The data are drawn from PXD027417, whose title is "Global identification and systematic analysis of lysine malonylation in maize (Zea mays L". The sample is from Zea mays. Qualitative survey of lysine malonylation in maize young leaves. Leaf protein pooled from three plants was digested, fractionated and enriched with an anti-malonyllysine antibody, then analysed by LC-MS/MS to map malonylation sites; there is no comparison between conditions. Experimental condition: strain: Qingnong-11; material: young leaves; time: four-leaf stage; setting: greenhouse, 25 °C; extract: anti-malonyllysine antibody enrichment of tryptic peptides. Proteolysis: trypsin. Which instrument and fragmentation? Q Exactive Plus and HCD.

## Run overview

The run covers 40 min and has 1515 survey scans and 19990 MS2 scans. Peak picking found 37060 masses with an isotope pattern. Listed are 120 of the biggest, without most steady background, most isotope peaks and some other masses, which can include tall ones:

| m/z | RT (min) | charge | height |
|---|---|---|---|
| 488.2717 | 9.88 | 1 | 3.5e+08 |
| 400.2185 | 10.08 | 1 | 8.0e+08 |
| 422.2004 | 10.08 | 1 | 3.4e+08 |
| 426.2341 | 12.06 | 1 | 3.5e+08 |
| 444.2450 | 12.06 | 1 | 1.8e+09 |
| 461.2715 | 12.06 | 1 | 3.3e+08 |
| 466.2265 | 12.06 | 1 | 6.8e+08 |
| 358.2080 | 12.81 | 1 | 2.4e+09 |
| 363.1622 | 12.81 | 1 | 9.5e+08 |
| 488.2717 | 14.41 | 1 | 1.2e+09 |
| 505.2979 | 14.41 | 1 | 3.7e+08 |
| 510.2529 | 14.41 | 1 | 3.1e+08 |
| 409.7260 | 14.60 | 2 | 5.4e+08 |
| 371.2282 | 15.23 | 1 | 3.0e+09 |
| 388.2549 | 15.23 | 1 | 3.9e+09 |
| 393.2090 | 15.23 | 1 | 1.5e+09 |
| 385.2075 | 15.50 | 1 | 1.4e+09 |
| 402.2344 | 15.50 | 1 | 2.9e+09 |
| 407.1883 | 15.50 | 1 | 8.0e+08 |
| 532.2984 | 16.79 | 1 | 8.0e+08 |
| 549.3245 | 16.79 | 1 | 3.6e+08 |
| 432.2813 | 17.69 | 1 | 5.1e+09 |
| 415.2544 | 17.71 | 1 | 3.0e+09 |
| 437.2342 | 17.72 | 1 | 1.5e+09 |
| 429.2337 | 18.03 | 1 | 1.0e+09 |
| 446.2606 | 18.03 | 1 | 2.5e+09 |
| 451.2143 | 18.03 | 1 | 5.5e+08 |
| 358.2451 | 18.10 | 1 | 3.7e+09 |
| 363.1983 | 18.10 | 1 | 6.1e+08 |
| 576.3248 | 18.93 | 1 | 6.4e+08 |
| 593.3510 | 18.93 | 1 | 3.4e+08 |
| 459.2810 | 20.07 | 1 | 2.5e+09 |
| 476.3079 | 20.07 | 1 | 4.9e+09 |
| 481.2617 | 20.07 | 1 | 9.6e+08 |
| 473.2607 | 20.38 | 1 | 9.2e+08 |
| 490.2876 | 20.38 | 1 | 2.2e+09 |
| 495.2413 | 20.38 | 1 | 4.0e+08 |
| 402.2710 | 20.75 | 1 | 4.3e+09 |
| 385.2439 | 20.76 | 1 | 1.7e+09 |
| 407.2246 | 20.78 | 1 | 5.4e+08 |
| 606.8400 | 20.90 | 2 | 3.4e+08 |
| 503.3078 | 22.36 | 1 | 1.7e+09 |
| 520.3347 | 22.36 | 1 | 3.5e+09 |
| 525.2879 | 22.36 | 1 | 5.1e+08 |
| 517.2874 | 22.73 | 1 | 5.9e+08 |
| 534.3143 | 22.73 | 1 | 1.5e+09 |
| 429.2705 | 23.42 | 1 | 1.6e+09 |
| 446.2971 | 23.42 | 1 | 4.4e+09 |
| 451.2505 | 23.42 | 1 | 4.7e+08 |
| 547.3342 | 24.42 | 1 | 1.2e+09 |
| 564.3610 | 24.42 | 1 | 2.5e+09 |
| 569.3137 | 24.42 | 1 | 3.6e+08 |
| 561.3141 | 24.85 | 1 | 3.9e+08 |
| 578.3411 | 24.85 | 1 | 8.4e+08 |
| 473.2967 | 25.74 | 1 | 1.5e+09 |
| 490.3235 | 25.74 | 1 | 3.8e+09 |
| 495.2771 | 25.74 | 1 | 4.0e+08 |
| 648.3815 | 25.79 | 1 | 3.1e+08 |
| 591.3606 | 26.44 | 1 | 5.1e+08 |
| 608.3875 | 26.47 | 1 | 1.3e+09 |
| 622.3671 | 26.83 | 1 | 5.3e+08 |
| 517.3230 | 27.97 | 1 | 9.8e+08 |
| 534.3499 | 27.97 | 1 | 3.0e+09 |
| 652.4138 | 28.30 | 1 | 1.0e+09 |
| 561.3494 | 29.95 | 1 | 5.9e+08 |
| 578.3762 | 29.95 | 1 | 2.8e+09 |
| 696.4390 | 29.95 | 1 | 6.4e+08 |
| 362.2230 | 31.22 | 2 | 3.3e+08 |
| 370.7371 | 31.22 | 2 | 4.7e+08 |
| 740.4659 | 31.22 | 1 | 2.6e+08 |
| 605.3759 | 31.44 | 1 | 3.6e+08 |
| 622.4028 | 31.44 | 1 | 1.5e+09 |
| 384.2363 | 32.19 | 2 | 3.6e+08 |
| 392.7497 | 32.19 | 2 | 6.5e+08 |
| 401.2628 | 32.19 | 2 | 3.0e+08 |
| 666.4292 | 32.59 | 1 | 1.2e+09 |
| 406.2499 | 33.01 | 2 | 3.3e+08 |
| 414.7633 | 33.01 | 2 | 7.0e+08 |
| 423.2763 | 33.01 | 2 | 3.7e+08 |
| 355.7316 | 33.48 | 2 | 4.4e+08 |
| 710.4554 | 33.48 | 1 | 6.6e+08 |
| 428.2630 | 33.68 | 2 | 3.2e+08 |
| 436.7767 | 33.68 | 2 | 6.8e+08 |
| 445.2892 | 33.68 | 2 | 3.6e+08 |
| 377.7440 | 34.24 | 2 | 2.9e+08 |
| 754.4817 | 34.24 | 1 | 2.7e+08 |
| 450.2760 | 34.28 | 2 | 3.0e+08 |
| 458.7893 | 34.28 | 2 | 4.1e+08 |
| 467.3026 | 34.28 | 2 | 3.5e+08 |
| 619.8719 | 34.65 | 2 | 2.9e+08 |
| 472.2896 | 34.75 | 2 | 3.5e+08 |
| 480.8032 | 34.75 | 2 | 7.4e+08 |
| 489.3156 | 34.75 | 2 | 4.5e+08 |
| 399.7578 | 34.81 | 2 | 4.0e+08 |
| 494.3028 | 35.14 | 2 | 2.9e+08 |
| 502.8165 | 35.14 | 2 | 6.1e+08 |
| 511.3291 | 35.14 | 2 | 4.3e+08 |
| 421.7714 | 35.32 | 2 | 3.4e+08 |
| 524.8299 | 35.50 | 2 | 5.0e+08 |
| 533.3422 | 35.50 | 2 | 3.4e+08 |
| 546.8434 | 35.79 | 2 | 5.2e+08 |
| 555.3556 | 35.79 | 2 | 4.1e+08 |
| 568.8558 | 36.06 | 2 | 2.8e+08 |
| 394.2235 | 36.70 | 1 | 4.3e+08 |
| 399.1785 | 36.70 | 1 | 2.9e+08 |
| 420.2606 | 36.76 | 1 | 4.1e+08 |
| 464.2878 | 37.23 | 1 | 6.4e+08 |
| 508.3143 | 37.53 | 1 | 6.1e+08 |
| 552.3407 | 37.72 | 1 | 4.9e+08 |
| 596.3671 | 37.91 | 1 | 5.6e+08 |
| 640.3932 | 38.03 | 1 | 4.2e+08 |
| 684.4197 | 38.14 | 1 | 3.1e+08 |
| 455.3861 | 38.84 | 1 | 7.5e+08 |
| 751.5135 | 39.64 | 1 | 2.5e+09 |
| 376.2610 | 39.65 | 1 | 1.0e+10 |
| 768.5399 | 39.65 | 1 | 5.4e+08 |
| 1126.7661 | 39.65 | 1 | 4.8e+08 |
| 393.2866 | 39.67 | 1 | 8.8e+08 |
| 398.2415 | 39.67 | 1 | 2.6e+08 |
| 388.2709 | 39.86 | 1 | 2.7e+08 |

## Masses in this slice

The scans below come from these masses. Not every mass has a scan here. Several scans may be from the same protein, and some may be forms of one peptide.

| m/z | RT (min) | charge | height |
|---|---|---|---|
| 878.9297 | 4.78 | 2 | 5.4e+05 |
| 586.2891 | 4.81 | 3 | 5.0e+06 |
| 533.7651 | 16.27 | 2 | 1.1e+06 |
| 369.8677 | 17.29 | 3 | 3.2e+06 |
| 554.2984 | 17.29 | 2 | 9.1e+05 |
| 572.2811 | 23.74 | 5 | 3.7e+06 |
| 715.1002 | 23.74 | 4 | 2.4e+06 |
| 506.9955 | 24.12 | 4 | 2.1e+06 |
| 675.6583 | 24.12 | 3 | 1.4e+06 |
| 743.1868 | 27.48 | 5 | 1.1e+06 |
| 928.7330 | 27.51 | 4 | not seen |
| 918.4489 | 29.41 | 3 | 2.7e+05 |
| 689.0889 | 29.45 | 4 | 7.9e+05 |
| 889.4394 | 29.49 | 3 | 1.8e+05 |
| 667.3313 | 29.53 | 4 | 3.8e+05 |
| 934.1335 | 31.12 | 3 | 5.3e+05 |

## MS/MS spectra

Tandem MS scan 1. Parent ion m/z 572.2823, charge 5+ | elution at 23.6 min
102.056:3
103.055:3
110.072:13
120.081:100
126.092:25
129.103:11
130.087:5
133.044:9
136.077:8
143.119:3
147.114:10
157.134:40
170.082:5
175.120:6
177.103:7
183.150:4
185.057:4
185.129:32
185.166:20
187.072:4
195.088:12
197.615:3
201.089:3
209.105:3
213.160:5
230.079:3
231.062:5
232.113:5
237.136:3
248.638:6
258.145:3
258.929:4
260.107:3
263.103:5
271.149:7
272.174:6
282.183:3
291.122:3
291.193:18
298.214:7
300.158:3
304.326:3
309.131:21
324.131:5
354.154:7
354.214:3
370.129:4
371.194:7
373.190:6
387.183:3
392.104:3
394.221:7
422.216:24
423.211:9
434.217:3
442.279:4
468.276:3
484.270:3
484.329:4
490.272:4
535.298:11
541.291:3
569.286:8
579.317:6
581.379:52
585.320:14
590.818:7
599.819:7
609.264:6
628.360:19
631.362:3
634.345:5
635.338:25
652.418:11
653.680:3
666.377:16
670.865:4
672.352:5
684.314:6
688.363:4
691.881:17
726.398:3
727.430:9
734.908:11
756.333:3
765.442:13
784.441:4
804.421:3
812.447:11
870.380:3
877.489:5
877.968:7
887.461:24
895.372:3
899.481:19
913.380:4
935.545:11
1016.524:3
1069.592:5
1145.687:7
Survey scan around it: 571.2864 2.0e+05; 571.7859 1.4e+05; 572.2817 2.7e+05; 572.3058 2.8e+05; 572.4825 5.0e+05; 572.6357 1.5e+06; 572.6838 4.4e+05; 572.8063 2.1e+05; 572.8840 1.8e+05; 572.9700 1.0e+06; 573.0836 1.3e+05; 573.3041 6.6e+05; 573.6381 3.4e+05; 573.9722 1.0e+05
Interpreted peaks: y1 +K (147.114) | y5 (666.377) | y6 +V (765.442) | y7 2+ +K[Malonyl] (490.272) | b2 +GH (195.088) | b3 +N (309.131) | b4 +I (422.216) | b5 +F (569.286) | b6 +D (684.314) | b9 +DGG (913.380) | y1-H2O (129.103) | y1-NH3 (130.087) | b3-H2O (291.122) | b9-H2O (895.372) | a4 (394.221) | a5 (541.291) | internal-DGG (230.079) | internal-HAD (324.131) | imm E (102.056) | imm H (110.072) | imm F (120.081)
Likeliest peptide: GHNIFDDGGFGEVHADPIK[Malonyl]VERPHK [firm]
Source protein: Natterin-3 (NATT3_0, A0A3L6G7Q2)

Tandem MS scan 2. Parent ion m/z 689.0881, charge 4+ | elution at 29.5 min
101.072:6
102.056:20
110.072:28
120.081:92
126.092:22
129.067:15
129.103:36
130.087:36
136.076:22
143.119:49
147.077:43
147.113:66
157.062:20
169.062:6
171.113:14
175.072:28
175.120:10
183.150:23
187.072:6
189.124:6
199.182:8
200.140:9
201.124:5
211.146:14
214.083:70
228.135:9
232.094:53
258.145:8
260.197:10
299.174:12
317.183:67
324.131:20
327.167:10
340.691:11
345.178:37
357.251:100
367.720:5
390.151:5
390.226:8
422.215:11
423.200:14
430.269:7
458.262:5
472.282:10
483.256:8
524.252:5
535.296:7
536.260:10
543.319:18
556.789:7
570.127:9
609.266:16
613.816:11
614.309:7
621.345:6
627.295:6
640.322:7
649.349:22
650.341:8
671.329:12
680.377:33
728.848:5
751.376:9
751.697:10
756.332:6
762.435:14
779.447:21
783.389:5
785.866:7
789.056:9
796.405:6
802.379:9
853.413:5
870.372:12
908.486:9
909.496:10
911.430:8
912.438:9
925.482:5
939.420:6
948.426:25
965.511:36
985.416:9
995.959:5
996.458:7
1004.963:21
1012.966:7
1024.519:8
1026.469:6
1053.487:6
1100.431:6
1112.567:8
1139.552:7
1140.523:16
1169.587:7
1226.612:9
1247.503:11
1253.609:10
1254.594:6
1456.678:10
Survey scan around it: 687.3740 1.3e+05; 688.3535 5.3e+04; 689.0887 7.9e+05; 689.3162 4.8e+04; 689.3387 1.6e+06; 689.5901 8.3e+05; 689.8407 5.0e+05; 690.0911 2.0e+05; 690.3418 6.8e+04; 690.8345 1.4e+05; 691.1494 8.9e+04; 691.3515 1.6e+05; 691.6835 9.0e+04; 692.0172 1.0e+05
Interpreted peaks: y1 +K (147.113) | y2 +I (260.197) | y3 +P (357.251) | y4 +D (472.282) | y5 +A (543.319) | y6 +H (680.377) | y6 2+ (340.691) | y7 +V (779.447) | y7 2+ (390.226) | y8 +E (908.486) | y9 +G (965.511) | y9 2+ (483.256) | y10 +F (1112.567) | y10 2+ (556.789) | y11 +G (1169.587) | y12 +G (1226.612) | y12 2+ (613.816) | y13 2+ +D (671.329) | y14 +D (1456.678) | y14 2+ (728.848) | y15 2+ +F (802.379) | b2 +SS (175.072) | b3 +G (232.094) | b4 +I (345.178) | b5 +I (458.262) | y1-H2O (129.103) | y1-NH3 (130.087) | y21-H2O 2+ (1139.552) | b2-H2O (157.062) | b3-H2O (214.083) | b4-H2O (327.167) | b12-H2O 2+ (640.322) | a2 (147.077) | a4 (317.183) | a5 (430.269) | internal-GI-CO (143.119) | internal-GE-H2O (169.062) | internal-GI (171.113) | internal-PI-CO (183.150) | internal-GE (187.072) | internal-NI-CO (200.140) | internal-PI (211.146) | internal-NI (228.135) | internal-SGI (258.145) | internal-HAD (324.131) | internal-GHNI (422.215) | internal-GEVH (423.200) | imm E (102.056) | imm H (110.072) | imm F (120.081) | y12 2+ isotope (614.309) | y8 isotope (909.496)
Likeliest peptide: SSGIIGK[Malonyl]GHNIFDDGGFGEVHADPIK [good]
Source protein: Natterin-3 (NATT3_0, A0A3L6G7Q2)

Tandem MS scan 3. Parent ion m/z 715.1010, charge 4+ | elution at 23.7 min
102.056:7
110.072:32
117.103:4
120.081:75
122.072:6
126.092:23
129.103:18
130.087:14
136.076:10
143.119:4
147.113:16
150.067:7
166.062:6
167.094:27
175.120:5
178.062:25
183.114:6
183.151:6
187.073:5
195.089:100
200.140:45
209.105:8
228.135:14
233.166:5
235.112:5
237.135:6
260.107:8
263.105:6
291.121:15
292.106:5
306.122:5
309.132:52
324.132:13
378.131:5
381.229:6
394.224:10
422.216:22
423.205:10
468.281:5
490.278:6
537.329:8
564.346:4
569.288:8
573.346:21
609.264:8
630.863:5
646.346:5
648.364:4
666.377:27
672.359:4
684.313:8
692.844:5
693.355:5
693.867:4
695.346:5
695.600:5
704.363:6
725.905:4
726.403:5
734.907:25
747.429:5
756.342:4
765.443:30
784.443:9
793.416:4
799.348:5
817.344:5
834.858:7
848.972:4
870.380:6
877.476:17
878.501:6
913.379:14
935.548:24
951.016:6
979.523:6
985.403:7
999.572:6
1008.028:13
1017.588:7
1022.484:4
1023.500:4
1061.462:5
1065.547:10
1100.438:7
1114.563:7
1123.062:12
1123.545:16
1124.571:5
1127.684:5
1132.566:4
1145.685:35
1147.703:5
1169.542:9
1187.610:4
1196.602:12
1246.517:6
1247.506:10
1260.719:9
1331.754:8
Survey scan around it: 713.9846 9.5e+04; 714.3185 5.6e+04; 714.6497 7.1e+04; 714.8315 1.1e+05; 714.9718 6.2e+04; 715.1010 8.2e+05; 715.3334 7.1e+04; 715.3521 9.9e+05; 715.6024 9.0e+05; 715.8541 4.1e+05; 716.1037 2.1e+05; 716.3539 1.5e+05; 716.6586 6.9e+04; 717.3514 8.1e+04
The same neutral mass as scan 1, in a different charge state and at about the same time. Recurring here: that scan's b4, b5, b6, b9, y1, y5, y6 and y7 2+.
Interpreted peaks: y1 +K (147.113) | y3 +PH (381.229) | y4 +R (537.329) | y5 +E (666.377) | y6 +V (765.443) | y7 +K[Malonyl] (979.523) | y7 2+ (490.278) | b2 +GH (195.089) | b3 +N (309.132) | b4 +I (422.216) | b5 +F (569.288) | b6 +D (684.313) | b7 +D (799.348) | b9 +GG (913.379) | b12 +FGE (1246.517) | b16 2+ (834.858) | y1-H2O (129.103) | y1-NH3 (130.087) | y5-H2O (648.364) | y6-H2O (747.429) | b3-H2O (291.121) | b3-NH3 (292.106) | b11-NH3 (1100.438) | a2 (167.094) | a4 (394.224) | internal-GE (187.073) | internal-NI-CO (200.140) | internal-HA (209.105) | internal-NI (228.135) | internal-FD-CO (235.112) | internal-VH (237.135) | internal-FD (263.105) | internal-HAD (324.132) | internal-FDD (378.131) | internal-GEVH (423.205) | imm E (102.056) | imm H (110.072) | imm F (120.081)
Likeliest peptide: GHNIFDDGGFGEVHADPIK[Malonyl]VERPHK [firm]
Source protein: Natterin-3 (NATT3_0, A0A3L6G7Q2)

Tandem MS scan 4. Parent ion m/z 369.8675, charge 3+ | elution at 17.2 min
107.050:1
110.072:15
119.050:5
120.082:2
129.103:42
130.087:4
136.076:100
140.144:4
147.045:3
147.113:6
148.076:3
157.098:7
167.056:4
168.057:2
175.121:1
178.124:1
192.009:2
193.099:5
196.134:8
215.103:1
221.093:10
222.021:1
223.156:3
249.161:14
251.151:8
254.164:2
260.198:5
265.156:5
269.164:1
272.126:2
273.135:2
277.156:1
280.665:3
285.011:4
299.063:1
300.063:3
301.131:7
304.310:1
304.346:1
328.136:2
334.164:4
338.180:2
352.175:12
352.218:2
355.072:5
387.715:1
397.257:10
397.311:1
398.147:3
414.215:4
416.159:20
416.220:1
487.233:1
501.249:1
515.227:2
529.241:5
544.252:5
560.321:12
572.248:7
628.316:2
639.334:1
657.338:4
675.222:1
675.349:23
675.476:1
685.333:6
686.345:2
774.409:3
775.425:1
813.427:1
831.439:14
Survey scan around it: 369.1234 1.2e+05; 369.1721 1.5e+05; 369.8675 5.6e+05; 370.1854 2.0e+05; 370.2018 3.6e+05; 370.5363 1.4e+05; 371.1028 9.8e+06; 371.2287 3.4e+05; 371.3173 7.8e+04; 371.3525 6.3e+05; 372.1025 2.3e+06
Interpreted peaks: y1 +K (147.113) | y2 +L (260.198) | y3 +H (397.257) | y4 +Y (560.321) | y4 2+ (280.665) | y5 +D (675.349) | y5 2+ (338.180) | y6 2+ +V (387.715) | y7 +G (831.439) | y7 2+ (416.220) | b2 +IY (277.156) | y1-H2O (129.103) | y1-NH3 (130.087) | y5-H2O (657.338) | y7-H2O (813.427) | a2 (249.161) | internal-GV (157.098) | internal-YG-CO (193.099) | internal-VD (215.103) | internal-YG (221.093) | internal-HL-CO (223.156) | internal-HL (251.151) | internal-GVD (272.126) | internal-YH-CO (273.135) | internal-YH (301.131) | internal-YHL (414.215) | internal-DYH (416.159) | internal-VDYH (515.227) | internal-DYHL (529.241) | imm H (110.072) | imm Y (136.076)
Likeliest peptide: IYGVDYHLK [firm]
Source protein: Natterin-3 (NATT3_0, A0A3L6G7Q2)

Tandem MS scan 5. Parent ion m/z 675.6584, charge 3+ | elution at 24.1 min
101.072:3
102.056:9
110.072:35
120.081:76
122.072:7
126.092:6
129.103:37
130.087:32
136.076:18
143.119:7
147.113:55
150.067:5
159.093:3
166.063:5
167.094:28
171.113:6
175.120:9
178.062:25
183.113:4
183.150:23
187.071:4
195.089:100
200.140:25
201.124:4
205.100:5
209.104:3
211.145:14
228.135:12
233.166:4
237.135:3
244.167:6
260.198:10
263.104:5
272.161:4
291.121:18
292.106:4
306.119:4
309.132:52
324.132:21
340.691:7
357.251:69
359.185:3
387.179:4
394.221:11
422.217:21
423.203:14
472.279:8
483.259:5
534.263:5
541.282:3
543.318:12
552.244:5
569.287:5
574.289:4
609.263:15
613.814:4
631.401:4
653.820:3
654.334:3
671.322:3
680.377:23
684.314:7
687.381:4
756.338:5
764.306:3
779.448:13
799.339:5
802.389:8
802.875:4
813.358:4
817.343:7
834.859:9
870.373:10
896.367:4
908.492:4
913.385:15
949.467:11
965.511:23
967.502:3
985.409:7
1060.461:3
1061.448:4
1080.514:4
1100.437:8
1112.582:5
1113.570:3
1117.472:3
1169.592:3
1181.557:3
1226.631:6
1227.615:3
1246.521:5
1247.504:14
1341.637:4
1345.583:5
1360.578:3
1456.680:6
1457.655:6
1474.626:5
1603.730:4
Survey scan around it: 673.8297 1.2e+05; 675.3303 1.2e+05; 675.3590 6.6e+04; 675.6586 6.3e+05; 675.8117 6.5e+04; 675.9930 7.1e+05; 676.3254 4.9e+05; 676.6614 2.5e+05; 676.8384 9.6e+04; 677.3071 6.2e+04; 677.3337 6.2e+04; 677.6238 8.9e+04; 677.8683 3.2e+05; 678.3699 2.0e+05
Compared with scan 2, the neutral mass is about 728.37 Da lighter. Shared peaks include that scan's y9, y9 2+, y10, y11, y12, y12 2+, y13 2+ and y14.
Interpreted peaks: y1 +K (147.113) | y2 +I (260.198) | y3 +P (357.251) | y4 +D (472.279) | y5 +A (543.318) | y5 2+ (272.161) | y6 +H (680.377) | y6 2+ (340.691) | y7 +V (779.448) | y8 +E (908.492) | y9 +G (965.511) | y9 2+ (483.259) | y10 +F (1112.582) | y11 +G (1169.592) | y12 +G (1226.631) | y12 2+ (613.814) | y13 +D (1341.637) | y13 2+ (671.322) | y14 +D (1456.680) | y15 +F (1603.730) | b2 +GH (195.089) | b3 +N (309.132) | b4 +I (422.217) | b5 +F (569.287) | b6 +D (684.314) | b7 +D (799.339) | b9 +GG (913.385) | b10 +F (1060.461) | b11 +G (1117.472) | b12 +E (1246.521) | b13 +V (1345.583) | b16 2+ +HAD (834.859) | y1-H2O (129.103) | y1-NH3 (130.087) | b3-H2O (291.121) | b3-NH3 (292.106) | b9-NH3 (896.367) | b11-NH3 (1100.437) | a2 (167.094) | a4 (394.221) | internal-PI-CO (183.150) | internal-GE (187.071) | internal-NI-CO (200.140) | internal-GF (205.100) | internal-HA (209.104) | internal-PI (211.145) | internal-NI (228.135) | internal-VH (237.135) | internal-FD (263.104) | internal-HAD (324.132) | internal-GEVH (423.203) | imm E (102.056) | imm H (110.072) | imm F (120.081) | b10 isotope (1061.448) | y10 isotope (1113.570) | y12 isotope (1227.615)
Likeliest peptide: GHNIFDDGGFGEVHADPIK [firm]
Source protein: Natterin-3 (NATT3_0, A0A3L6G7Q2)

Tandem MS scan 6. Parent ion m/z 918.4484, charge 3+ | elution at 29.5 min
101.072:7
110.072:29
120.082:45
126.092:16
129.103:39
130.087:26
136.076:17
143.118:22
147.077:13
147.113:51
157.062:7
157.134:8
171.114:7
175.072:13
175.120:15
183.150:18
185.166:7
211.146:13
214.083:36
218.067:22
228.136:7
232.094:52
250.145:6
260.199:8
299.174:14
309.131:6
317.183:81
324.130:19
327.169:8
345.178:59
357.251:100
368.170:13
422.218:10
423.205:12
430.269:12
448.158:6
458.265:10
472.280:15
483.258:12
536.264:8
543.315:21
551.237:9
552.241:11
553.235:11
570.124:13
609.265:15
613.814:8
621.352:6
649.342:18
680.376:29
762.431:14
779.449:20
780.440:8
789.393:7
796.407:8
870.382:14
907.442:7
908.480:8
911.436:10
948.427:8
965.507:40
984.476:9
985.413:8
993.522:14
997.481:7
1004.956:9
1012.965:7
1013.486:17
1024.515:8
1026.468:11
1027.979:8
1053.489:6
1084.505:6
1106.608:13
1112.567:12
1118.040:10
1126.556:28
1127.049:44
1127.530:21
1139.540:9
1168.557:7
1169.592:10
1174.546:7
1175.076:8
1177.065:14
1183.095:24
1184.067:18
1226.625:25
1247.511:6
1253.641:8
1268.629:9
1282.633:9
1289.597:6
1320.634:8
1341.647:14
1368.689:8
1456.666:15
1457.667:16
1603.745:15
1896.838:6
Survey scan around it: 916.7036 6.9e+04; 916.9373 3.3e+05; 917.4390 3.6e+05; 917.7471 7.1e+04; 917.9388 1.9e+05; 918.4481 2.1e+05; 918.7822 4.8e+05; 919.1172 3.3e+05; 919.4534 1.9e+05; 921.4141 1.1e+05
The same neutral mass as scan 2, at another charge and at about the same time. The peaks in common include that scan's y8, y9, y9 2+, y10, y11, y12, y12 2+ and y14.
Interpreted peaks: y1 +K (147.113) | y2 +I (260.199) | y3 +P (357.251) | y4 +D (472.280) | y5 +A (543.315) | y6 +H (680.376) | y7 +V (779.449) | y8 +E (908.480) | y9 +G (965.507) | y9 2+ (483.258) | y10 +F (1112.567) | y11 +G (1169.592) | y12 +G (1226.625) | y12 2+ (613.814) | y13 +D (1341.647) | y14 +D (1456.666) | y15 +F (1603.745) | y18 2+ +HNI (984.476) | b2 +SS (175.072) | b3 +G (232.094) | b4 +I (345.178) | b5 +I (458.265) | b12 2+ (649.342) | y1-H2O (129.103) | y1-NH3 (130.087) | y21-H2O 2+ (1139.540) | b2-H2O (157.062) | b3-H2O (214.083) | b4-H2O (327.169) | a2 (147.077) | a4 (317.183) | a5 (430.269) | internal-GI-CO (143.118) | internal-GI (171.114) | internal-PI-CO (183.150) | internal-PI (211.146) | internal-NI (228.136) | internal-GHN (309.131) | internal-HAD (324.130) | internal-GHNI (422.218) | internal-GEVH (423.205) | imm H (110.072) | imm F (120.082) | y7 isotope (780.440) | y14 isotope (1457.667)
Likeliest peptide: SSGIIGK[Malonyl]GHNIFDDGGFGEVHADPIK [good]
Source protein: Natterin-3 (NATT3_0, A0A3L6G7Q2)

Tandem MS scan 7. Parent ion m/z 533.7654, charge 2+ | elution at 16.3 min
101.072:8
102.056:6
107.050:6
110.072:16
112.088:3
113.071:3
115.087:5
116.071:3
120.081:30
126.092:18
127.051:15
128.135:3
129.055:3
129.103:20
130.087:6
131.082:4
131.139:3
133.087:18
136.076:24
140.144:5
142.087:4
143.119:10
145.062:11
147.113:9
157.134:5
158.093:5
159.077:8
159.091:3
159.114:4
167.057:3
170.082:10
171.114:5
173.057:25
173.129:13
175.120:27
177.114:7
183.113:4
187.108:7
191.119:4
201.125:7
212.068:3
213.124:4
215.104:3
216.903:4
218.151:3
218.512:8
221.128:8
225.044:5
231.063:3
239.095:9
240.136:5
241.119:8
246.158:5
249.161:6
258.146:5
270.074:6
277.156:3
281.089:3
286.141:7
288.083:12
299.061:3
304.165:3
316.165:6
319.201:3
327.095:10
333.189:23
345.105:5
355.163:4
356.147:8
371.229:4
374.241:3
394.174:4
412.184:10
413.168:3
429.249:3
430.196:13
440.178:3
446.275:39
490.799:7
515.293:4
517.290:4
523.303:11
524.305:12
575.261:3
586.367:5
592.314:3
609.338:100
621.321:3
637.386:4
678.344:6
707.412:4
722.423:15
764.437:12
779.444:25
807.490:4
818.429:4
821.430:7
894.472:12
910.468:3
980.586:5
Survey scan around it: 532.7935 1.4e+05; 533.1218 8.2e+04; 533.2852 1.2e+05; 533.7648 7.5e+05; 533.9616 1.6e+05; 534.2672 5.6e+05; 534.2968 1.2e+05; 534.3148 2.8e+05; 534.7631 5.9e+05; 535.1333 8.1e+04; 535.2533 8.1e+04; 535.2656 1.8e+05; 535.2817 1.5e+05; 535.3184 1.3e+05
Interpreted peaks: y1 +R (175.120) | y2 +A (246.158) | y3 +S (333.189) | y4 +L (446.275) | y5 +Y (609.338) | y6 +L (722.423) | y7 +G (779.444) | y8 +N[Deamidated] (894.472) | b2 +GD (173.057) | b3 +N[Deamidated] (288.083) | b4 +G (345.105) | y1-NH3 (158.093) | y3-NH3 (316.165) | y4-NH3 (429.249) | y5-NH3 (592.314) | b3-H2O (270.074) | b4-H2O (327.095) | b5-H2O (440.178) | a2 (145.062) | internal-SA-CO (131.082) | internal-GL-CO (143.119) | internal-SA (159.077) | internal-GL (171.114) | internal-LS-CO (173.129) | internal-LS-H2O (183.113) | internal-LS (201.125) | internal-DN[Deamidated] (231.063) | internal-LY-CO (249.161) | internal-LY (277.156) | internal-N[Deamidated]GL (286.141) | imm R-NH3 (112.088) | imm Y (136.076)
Likeliest peptide: GDN[Deamidated]GLYLSAR [firm]
Source protein: Natterin-3 (NATT3_0, A0A3L6G7Q2)

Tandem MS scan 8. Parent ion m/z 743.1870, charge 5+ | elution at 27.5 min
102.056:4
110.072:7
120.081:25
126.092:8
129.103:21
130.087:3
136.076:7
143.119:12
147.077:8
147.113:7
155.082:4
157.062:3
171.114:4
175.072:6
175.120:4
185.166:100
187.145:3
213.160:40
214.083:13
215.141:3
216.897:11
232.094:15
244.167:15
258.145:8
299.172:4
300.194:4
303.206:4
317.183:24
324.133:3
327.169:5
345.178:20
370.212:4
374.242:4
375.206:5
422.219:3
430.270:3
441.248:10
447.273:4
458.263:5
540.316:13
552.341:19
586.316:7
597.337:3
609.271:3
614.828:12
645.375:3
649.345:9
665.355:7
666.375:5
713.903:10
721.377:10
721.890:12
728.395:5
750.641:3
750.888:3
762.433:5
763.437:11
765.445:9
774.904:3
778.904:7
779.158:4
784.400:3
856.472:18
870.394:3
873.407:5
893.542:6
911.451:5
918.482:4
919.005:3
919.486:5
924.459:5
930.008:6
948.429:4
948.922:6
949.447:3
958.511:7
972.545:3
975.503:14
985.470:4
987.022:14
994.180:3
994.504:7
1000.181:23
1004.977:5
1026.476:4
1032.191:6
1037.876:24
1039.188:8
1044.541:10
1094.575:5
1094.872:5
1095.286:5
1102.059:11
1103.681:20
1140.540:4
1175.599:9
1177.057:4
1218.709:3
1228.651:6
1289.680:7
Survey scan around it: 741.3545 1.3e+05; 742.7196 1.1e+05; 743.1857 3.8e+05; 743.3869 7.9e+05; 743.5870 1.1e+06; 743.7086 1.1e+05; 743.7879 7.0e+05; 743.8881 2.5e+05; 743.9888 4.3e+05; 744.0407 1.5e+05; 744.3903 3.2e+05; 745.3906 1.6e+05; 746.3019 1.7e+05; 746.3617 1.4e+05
Compared with scan 1, the neutral mass is about 854.52 Da heavier. Recurring here: scan 1's y1, y5 and y6.
Interpreted peaks: y1 +K (147.113) | y5 (666.375) | y6 +V (765.445) | y7 +K (893.542) | y7 2+ (447.273) | y9 +PI (1103.681) | y9 2+ (552.341) | y10 +D (1218.709) | y11 2+ +A (645.375) | y12 2+ +H (713.903) | y13 2+ +V (763.437) | y15 2+ +GE (856.472) | y16 2+ +F (930.008) | y17 2+ +G (958.511) | y18 2+ +G (987.022) | y19 2+ +D (1044.541) | y20 2+ +D (1102.059) | y21 2+ +F (1175.599) | y25 3+ (924.459) | b2 +LV (213.160) | b3 +S (300.194) | y1-H2O (129.103) | y1-NH3 (130.087) | y5-NH3 (649.345) | a2 (185.166) | internal-GI-CO (143.119) | internal-SS-CO (147.077) | internal-SS-H2O (157.062) | internal-GI (171.114) | internal-SS (175.072) | internal-SSG-H2O (214.083) | internal-SSG (232.094) | internal-SGI (258.145) | internal-HAD (324.133) | internal-SSGI (345.178) | internal-NIF (375.206) | internal-GHNI (422.219) | imm E (102.056) | imm H (110.072) | imm F (120.081)
Likeliest peptide: LVSSGIIGK[Malonyl]GHNIFDDGGFGEVHADPIKVERPHK [firm]
Source protein: Natterin-3 (NATT3_0, A0A3L6G7Q2)

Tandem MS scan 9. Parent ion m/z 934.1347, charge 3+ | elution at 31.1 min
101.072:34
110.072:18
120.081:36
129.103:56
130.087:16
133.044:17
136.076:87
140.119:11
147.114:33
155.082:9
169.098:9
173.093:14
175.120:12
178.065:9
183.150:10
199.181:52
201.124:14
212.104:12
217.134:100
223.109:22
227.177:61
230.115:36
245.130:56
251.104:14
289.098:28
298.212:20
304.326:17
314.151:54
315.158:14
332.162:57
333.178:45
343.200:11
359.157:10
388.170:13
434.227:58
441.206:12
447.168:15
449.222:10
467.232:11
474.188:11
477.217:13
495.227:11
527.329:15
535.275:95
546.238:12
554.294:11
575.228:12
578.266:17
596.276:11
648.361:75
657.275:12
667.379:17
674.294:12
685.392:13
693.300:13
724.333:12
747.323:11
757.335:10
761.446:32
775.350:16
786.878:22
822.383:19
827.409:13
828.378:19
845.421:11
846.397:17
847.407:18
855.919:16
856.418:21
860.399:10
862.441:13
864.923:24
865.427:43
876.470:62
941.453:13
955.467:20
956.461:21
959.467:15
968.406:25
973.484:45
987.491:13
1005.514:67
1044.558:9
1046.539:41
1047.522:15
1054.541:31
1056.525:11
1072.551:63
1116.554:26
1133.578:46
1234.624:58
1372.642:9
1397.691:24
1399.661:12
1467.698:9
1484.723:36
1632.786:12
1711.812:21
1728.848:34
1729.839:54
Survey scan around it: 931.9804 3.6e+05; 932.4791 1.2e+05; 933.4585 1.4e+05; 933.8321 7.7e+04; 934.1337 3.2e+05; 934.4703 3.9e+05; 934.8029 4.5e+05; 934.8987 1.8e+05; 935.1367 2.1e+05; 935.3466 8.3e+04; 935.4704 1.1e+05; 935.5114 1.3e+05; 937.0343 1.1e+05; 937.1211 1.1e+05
Interpreted peaks: y1 +K (147.114) | y3 +GE (333.178) | y4 +T (434.227) | y5 +T (535.275) | y6 +L (648.361) | y7 +I (761.446) | y8 +D (876.470) | y9 +E (1005.514) | y10 +Q (1133.578) | y11 +T (1234.624) | y12 +Y (1397.691) | y13 +S (1484.723) | y15 +PF (1728.848) | y15 2+ (864.923) | b2 +IL (227.177) | b3 +A (298.212) | b7 (685.392) | b8 +C[Carbamidomethyl] (845.421) | b9 +Q (973.484) | b10 +V (1072.551) | y1-H2O (129.103) | y1-NH3 (130.087) | y10-NH3 (1116.554) | y13-NH3 (1467.698) | y15-NH3 (1711.812) | y15-H2O 2+ (855.919) | y15-NH3 2+ (856.418) | b7-H2O (667.379) | b8-H2O (827.409) | b9-H2O (955.467) | b9-NH3 (956.461) | b10-H2O (1054.541) | a2 (199.181) | a10 (1044.558) | internal-AT-H2O (155.082) | internal-AT (173.093) | internal-TQ-H2O (212.104) | internal-PF-CO (217.134) | internal-SY-CO (223.109) | internal-TQ (230.115) | internal-PF (245.130) | internal-SY (251.104) | internal-C[Carbamidomethyl]Q (289.098) | internal-PFS-H2O (314.151) | internal-PFS (332.162) | internal-TQE (359.157) | internal-C[Carbamidomethyl]QV (388.170) | internal-QGTC[Carbamidomethyl] (447.168) | internal-TQED (474.188) | internal-PFSY (495.227) | internal-PFSYT (596.276) | internal-PFSYTQ (724.333) | imm Q (101.072) | imm F (120.081) | imm C(cam) (133.044) | imm Y (136.076) | internal-PFS-H2O isotope (315.158) | y15 2+ isotope (865.427) | y15 isotope (1729.839)
Likeliest peptide: ILATQGTC[Carbamidomethyl]QVPFSYTQEDILTTGEK [firm]
Source protein: Natterin-3 (NATT3_0, A0A3L6G7Q2)

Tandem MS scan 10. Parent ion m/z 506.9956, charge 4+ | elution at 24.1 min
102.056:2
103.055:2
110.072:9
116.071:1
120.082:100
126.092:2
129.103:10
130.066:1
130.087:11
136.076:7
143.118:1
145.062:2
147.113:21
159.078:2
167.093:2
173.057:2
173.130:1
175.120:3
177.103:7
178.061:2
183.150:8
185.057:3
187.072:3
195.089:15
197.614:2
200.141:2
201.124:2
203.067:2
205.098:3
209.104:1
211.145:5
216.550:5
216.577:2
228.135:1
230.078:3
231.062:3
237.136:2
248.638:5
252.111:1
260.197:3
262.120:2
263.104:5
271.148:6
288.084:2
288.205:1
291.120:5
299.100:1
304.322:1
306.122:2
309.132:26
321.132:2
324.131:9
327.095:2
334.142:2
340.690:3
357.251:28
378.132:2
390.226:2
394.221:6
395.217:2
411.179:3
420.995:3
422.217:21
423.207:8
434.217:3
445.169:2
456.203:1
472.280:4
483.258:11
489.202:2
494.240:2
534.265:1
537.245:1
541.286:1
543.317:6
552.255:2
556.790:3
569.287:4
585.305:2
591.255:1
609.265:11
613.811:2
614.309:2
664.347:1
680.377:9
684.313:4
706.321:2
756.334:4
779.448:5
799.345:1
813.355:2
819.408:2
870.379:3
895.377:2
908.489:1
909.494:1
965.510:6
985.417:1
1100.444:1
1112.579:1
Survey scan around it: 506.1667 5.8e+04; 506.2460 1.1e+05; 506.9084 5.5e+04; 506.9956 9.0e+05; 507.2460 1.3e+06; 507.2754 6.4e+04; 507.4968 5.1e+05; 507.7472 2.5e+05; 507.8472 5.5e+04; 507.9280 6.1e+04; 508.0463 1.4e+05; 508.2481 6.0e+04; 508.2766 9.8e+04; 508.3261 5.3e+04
Same neutral mass as scan 5, in a different charge state and at about the same time. Recurring here: that scan's y6, y6 2+, y7, y8, y9, y9 2+, y10 and y12 2+.
Interpreted peaks: y1 +K (147.113) | y2 +I (260.197) | y3 +P (357.251) | y4 +D (472.280) | y5 +A (543.317) | y6 +H (680.377) | y6 2+ (340.690) | y7 +V (779.448) | y7 2+ (390.226) | y8 +E (908.489) | y9 +G (965.510) | y9 2+ (483.258) | y10 +F (1112.579) | y10 2+ (556.790) | y11 2+ +G (585.305) | y12 2+ +G (613.811) | b2 +GH (195.089) | b3 +N (309.132) | b4 +I (422.217) | b5 +F (569.287) | b6 +D (684.313) | b7 +D (799.345) | y1-H2O (129.103) | y1-NH3 (130.087) | b3-H2O (291.120) | b5-NH3 (552.255) | b9-H2O (895.377) | b11-NH3 (1100.444) | a2 (167.093) | a4 (394.221) | a5 (541.286) | internal-DG-CO (145.062) | internal-GE-CO (159.078) | internal-DG (173.057) | internal-GF-CO (177.103) | internal-PI-CO (183.150) | internal-GE (187.072) | internal-NI-CO (200.141) | internal-DD-CO (203.067) | internal-GF (205.098) | internal-HA (209.104) | internal-PI (211.145) | internal-NI (228.135) | internal-DGG (230.078) | internal-DD (231.062) | internal-VH (237.136) | internal-HN (252.111) | internal-GGF (262.120) | internal-FD (263.104) | internal-DDG (288.084) | internal-HAD (324.131) | internal-FGE (334.142) | internal-FDD (378.132) | internal-GEVH (423.207) | imm E (102.056) | imm H (110.072) | imm F (120.082) | y12 2+ isotope (614.309) | y8 isotope (909.494)
Likeliest peptide: GHNIFDDGGFGEVHADPIK [firm]
Source protein: Natterin-3 (NATT3_0, A0A3L6G7Q2)

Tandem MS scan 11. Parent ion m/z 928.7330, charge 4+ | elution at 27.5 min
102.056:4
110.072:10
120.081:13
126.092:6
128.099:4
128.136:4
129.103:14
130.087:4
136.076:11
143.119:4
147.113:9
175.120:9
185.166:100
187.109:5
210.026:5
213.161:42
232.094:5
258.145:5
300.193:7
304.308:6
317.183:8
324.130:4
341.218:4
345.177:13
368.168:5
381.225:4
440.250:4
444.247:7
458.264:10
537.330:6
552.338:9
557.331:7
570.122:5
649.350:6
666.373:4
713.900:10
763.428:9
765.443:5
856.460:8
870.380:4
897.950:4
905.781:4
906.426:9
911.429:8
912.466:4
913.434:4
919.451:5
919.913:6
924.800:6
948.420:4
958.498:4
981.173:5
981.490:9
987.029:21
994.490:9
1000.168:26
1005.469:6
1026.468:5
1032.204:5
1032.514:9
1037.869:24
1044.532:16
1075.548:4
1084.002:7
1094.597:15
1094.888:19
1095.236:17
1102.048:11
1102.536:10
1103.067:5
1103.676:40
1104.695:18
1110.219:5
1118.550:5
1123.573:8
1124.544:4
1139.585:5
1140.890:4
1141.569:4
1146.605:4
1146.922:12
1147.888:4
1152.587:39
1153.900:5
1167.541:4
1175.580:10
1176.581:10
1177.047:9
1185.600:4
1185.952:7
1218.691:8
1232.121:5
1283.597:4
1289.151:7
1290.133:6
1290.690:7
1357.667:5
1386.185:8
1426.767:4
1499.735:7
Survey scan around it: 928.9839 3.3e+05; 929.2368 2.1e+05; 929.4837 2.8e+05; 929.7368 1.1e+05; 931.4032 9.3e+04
Same neutral mass as scan 8, at another charge and at about the same time. Recurring here: scan 8's y12 2+, y13 2+, y15 2+, y17 2+, y18 2+, y19 2+, y20 2+ and y21 2+.
Interpreted peaks: y1 +K (147.113) | y3 +PH (381.225) | y4 +R (537.330) | y5 +E (666.373) | y6 +V (765.443) | y9 +PIK (1103.676) | y9 2+ (552.338) | y10 +D (1218.691) | y12 +HA (1426.767) | y12 2+ (713.900) | y13 2+ +V (763.428) | y15 2+ +GE (856.460) | y17 2+ +GF (958.498) | y18 2+ +G (987.029) | y19 2+ +D (1044.532) | y20 2+ +D (1102.048) | y21 2+ +F (1175.580) | y22 2+ +I (1232.121) | y23 2+ +N (1289.151) | y24 2+ +H (1357.667) | y25 2+ +G (1386.185) | b2 +LV (213.161) | b3 +S (300.193) | b5 +SG (444.247) | b6 +I (557.331) | y1-H2O (129.103) | y1-NH3 (130.087) | y5-NH3 (649.350) | a2 (185.166) | internal-VS (187.109) | internal-SSG (232.094) | internal-SGI (258.145) | internal-HAD (324.130) | internal-GIIG (341.218) | internal-SSGI (345.177) | imm E (102.056) | imm H (110.072) | imm F (120.081) | y20 2+ isotope (1102.536) | y9 isotope (1104.695)
Likeliest peptide: LVSSGIIGK[Malonyl]GHNIFDDGGFGEVHADPIKVERPHK [firm]
Source protein: Natterin-3 (NATT3_0, A0A3L6G7Q2)

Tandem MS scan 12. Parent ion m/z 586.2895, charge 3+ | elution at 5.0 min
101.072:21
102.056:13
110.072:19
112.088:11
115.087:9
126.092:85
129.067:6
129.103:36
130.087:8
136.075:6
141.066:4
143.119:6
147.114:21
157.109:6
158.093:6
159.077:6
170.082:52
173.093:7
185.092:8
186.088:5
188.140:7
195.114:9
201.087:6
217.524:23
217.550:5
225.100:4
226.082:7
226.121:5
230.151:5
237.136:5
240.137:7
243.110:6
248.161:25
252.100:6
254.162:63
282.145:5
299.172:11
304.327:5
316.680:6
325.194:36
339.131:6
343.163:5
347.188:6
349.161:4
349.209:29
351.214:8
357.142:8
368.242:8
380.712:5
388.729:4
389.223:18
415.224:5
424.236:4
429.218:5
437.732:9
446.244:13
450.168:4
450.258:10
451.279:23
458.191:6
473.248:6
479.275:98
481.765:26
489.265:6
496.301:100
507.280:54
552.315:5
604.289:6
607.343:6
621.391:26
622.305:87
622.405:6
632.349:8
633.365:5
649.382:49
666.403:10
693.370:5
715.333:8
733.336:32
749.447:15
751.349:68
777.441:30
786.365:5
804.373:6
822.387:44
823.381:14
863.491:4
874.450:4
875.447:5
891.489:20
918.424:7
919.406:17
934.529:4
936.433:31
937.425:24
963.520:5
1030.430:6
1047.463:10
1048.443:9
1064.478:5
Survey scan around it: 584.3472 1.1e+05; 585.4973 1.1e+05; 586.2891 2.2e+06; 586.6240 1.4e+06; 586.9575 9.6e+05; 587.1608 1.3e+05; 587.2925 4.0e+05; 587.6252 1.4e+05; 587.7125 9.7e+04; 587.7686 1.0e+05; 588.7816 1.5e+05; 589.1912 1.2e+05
Interpreted peaks: y1 +K (147.114) | y2 +T (248.161) | y3 +T (349.209) | y4 +T (450.258) | y5 +G (507.280) | y6 +N[Deamidated] (622.305) | y7 +E (751.349) | y8 +A (822.387) | y9 +N (936.433) | y10 +Q (1064.478) | b2 +RP (254.162) | b3 +P (351.214) | b4 +Q (479.275) | b4 2+ (240.137) | b5 +K[Malonyl] (693.370) | b5 2+ (347.188) | y1-H2O (129.103) | y1-NH3 (130.087) | y2-H2O (230.151) | y5-H2O (489.265) | y6-H2O (604.289) | y7-H2O (733.336) | y9-NH3 (919.406) | y10-NH3 (1047.463) | b2-NH3 (237.136) | a4 (451.279) | internal-GT-H2O (141.066) | internal-NA-CO (158.093) | internal-GT (159.077) | internal-AE-CO (173.093) | internal-NA (186.088) | internal-PP (195.114) | internal-AE (201.087) | internal-PQ (226.121) | internal-QN (243.110) | internal-QK[Malonyl] (343.163) | imm Q (101.072) | imm E (102.056) | imm R-NH3 (112.088) | y8 isotope (823.381) | y9 isotope (937.425)
Likeliest peptide: RPPQK[Malonyl]QNAEN[Deamidated]GTTTK [good]
Source protein: Natterin-3 (NATT3_0, A0A3L6G7Q2)

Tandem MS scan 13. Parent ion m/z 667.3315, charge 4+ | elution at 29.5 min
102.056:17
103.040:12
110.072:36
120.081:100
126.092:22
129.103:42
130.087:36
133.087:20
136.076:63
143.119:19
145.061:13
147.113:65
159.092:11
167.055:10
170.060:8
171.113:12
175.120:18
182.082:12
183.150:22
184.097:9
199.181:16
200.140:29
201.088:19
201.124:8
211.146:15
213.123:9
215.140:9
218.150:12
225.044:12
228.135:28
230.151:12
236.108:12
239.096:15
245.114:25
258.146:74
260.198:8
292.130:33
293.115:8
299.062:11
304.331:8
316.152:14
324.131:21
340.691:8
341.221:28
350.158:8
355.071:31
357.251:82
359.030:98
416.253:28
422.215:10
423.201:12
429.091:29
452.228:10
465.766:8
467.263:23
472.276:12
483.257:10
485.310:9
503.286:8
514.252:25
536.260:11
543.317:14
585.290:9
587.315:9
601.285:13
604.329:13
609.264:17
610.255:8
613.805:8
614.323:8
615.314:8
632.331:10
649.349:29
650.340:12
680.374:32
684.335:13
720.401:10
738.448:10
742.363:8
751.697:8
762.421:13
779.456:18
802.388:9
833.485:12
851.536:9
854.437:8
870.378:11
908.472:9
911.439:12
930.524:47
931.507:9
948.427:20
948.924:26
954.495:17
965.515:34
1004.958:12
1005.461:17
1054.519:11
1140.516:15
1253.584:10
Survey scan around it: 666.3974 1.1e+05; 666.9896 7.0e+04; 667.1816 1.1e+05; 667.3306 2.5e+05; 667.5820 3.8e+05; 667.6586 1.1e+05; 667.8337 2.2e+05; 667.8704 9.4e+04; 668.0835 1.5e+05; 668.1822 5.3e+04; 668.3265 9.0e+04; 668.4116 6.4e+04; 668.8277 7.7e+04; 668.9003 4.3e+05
Against scan 2, this peptide measures about 87.03 Da lighter. Shared peaks include that scan's y2, y3, y4, y5, y6, y6 2+, y9 and y9 2+. Moved by the same mass: scan 2's b4 to 258.146 (b3 here).
Interpreted peaks: y1 +K (147.113) | y2 +I (260.198) | y3 +P (357.251) | y4 +D (472.276) | y5 +A (543.317) | y6 +H (680.374) | y6 2+ (340.691) | y9 +GEV (965.515) | y9 2+ (483.257) | b2 +SG (145.061) | b3 +I (258.146) | y1-H2O (129.103) | y1-NH3 (130.087) | y7-NH3 (762.421) | a3 (230.151) | internal-HAD (324.131) | internal-GIIG (341.221) | internal-GHNI (422.215) | internal-GEVH (423.201) | imm E (102.056) | imm H (110.072) | imm F (120.081)
Likeliest peptide: SGIIGK[Malonyl]GHNIFDDGGFGEVHADPIK [good]
Source protein: Natterin-3 (NATT3_0, A0A3L6G7Q2)

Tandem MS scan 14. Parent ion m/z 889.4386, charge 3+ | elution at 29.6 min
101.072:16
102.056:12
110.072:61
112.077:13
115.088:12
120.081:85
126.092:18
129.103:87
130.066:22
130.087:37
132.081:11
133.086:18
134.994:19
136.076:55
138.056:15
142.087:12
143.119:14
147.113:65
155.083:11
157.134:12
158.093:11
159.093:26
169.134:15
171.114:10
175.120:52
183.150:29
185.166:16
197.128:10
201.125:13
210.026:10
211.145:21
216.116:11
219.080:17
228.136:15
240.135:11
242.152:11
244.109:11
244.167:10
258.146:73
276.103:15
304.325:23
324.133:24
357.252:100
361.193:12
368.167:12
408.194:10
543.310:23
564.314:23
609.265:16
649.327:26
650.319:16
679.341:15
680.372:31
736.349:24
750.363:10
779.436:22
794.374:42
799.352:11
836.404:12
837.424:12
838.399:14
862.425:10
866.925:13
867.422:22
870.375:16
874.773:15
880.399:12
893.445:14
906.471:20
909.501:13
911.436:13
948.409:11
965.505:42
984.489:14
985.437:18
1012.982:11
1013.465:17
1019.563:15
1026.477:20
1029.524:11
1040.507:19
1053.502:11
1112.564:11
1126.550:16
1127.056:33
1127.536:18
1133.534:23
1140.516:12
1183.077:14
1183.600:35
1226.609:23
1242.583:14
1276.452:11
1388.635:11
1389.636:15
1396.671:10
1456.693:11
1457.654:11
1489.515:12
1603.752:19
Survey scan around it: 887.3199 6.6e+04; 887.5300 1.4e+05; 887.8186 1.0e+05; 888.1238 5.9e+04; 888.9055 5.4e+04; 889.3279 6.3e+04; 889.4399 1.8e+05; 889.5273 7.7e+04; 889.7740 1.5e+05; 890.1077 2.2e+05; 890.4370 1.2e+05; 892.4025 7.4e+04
Same neutral mass as scan 13, in a different charge state and at about the same time. The peaks in common include scan 13's b3, y1, y3, y5, y6 and y9.
Interpreted peaks: y1 +K (147.113) | y3 +PI (357.252) | y5 +AD (543.310) | y6 +H (680.372) | y7 +V (779.436) | y9 +GE (965.505) | y10 +F (1112.564) | y12 +GG (1226.609) | y14 +DD (1456.693) | y15 +F (1603.752) | y18 2+ +HNI (984.489) | y19 2+ +G (1012.982) | b3 +SGI (258.146) | b8 (836.404) | y1-H2O (129.103) | y1-NH3 (130.087) | y4-NH3 2+ (228.136) | b3-H2O (240.135) | b19-NH3 2+ (985.437) | b20-H2O 2+ (1053.502) | internal-HAD (324.133) | imm E (102.056) | imm H (110.072) | imm F (120.081)
Likeliest peptide: SGIIGK[Malonyl]GHNIFDDGGFGEVHADPIK [good]
Source protein: Natterin-3 (NATT3_0, A0A3L6G7Q2)

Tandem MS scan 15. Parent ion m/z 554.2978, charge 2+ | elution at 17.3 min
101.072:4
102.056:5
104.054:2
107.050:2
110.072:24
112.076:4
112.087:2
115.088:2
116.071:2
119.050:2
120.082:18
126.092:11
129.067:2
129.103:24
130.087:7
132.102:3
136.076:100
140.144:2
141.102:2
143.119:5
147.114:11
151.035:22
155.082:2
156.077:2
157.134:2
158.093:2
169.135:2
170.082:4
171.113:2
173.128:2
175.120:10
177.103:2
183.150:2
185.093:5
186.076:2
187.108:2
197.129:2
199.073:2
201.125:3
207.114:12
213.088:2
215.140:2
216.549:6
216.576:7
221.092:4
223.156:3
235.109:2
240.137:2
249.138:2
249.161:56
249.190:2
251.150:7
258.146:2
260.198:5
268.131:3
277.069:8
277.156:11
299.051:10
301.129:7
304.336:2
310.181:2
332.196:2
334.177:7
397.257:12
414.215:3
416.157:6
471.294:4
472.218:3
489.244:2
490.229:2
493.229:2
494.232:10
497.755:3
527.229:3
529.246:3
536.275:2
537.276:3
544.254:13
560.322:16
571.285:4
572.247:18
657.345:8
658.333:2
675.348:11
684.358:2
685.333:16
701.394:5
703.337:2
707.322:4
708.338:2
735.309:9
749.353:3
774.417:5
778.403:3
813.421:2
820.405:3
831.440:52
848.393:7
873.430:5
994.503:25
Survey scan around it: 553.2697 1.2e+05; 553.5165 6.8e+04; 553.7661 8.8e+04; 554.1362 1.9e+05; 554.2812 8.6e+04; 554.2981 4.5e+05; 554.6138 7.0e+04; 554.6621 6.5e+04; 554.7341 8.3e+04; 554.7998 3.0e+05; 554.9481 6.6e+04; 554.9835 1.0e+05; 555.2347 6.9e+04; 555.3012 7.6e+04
Same neutral mass as scan 4, in a different charge state and at about the same time. Recurring here: that scan's b2, y1, y2, y3, y4, y5 and y7.
Interpreted peaks: y1 +K (147.114) | y2 +L (260.198) | y3 +H (397.257) | y4 +Y (560.322) | y5 +D (675.348) | y6 +V (774.417) | y7 +G (831.440) | y8 +Y (994.503) | y8 2+ (497.755) | b2 +IY (277.156) | b3 +G (334.177) | b7 (848.393) | y1-H2O (129.103) | y1-NH3 (130.087) | y7-H2O (813.421) | y8-NH3 2+ (489.244) | a2 (249.161) | a7 (820.405) | internal-YG (221.092) | internal-HL-CO (223.156) | internal-HL (251.150) | internal-YH (301.129) | internal-YHL (414.215) | internal-DYH (416.157) | internal-DYHL (529.246) | imm H (110.072) | imm Y (136.076)
Likeliest peptide: IYGVDYHLK [firm]
Source protein: Natterin-3 (NATT3_0, A0A3L6G7Q2)

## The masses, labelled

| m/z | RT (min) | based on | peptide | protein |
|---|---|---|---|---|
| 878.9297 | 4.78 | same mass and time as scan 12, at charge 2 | RPPQK[Malonyl]QNAEN[Deamidated]GTTTK | Natterin-3 (A0A3L6G7Q2) |
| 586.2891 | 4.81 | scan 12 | RPPQK[Malonyl]QNAEN[Deamidated]GTTTK | Natterin-3 (A0A3L6G7Q2) |
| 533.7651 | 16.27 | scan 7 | GDN[Deamidated]GLYLSAR | Natterin-3 (A0A3L6G7Q2) |
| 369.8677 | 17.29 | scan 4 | IYGVDYHLK | Natterin-3 (A0A3L6G7Q2) |
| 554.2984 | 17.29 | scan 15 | IYGVDYHLK | Natterin-3 (A0A3L6G7Q2) |
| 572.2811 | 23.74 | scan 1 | GHNIFDDGGFGEVHADPIK[Malonyl]VERPHK | Natterin-3 (A0A3L6G7Q2) |
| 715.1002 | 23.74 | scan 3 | GHNIFDDGGFGEVHADPIK[Malonyl]VERPHK | Natterin-3 (A0A3L6G7Q2) |
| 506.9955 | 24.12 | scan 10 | GHNIFDDGGFGEVHADPIK | Natterin-3 (A0A3L6G7Q2) |
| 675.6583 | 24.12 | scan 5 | GHNIFDDGGFGEVHADPIK | Natterin-3 (A0A3L6G7Q2) |
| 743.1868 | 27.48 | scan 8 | LVSSGIIGK[Malonyl]GHNIFDDGGFGEVHADPIKVERPHK | Natterin-3 (A0A3L6G7Q2) |
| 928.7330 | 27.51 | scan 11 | LVSSGIIGK[Malonyl]GHNIFDDGGFGEVHADPIKVERPHK | Natterin-3 (A0A3L6G7Q2) |
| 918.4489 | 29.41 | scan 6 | SSGIIGK[Malonyl]GHNIFDDGGFGEVHADPIK | Natterin-3 (A0A3L6G7Q2) |
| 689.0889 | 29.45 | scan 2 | SSGIIGK[Malonyl]GHNIFDDGGFGEVHADPIK | Natterin-3 (A0A3L6G7Q2) |
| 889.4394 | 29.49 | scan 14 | SGIIGK[Malonyl]GHNIFDDGGFGEVHADPIK | Natterin-3 (A0A3L6G7Q2) |
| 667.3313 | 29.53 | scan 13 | SGIIGK[Malonyl]GHNIFDDGGFGEVHADPIK | Natterin-3 (A0A3L6G7Q2) |
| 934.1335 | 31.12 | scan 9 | ILATQGTC[Carbamidomethyl]QVPFSYTQEDILTTGEK | Natterin-3 (A0A3L6G7Q2) |

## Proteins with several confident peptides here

- Scans 1, 2, 3, 4, 5, 6, 7, 8, 9, 10, 11, 12, 13, 14 and 15: 9 peptides of Natterin-3 (NATT3_0, A0A3L6G7Q2). These scans cover residues 4-52, 67-76, 205-213 and 320-344 of its 374 residues.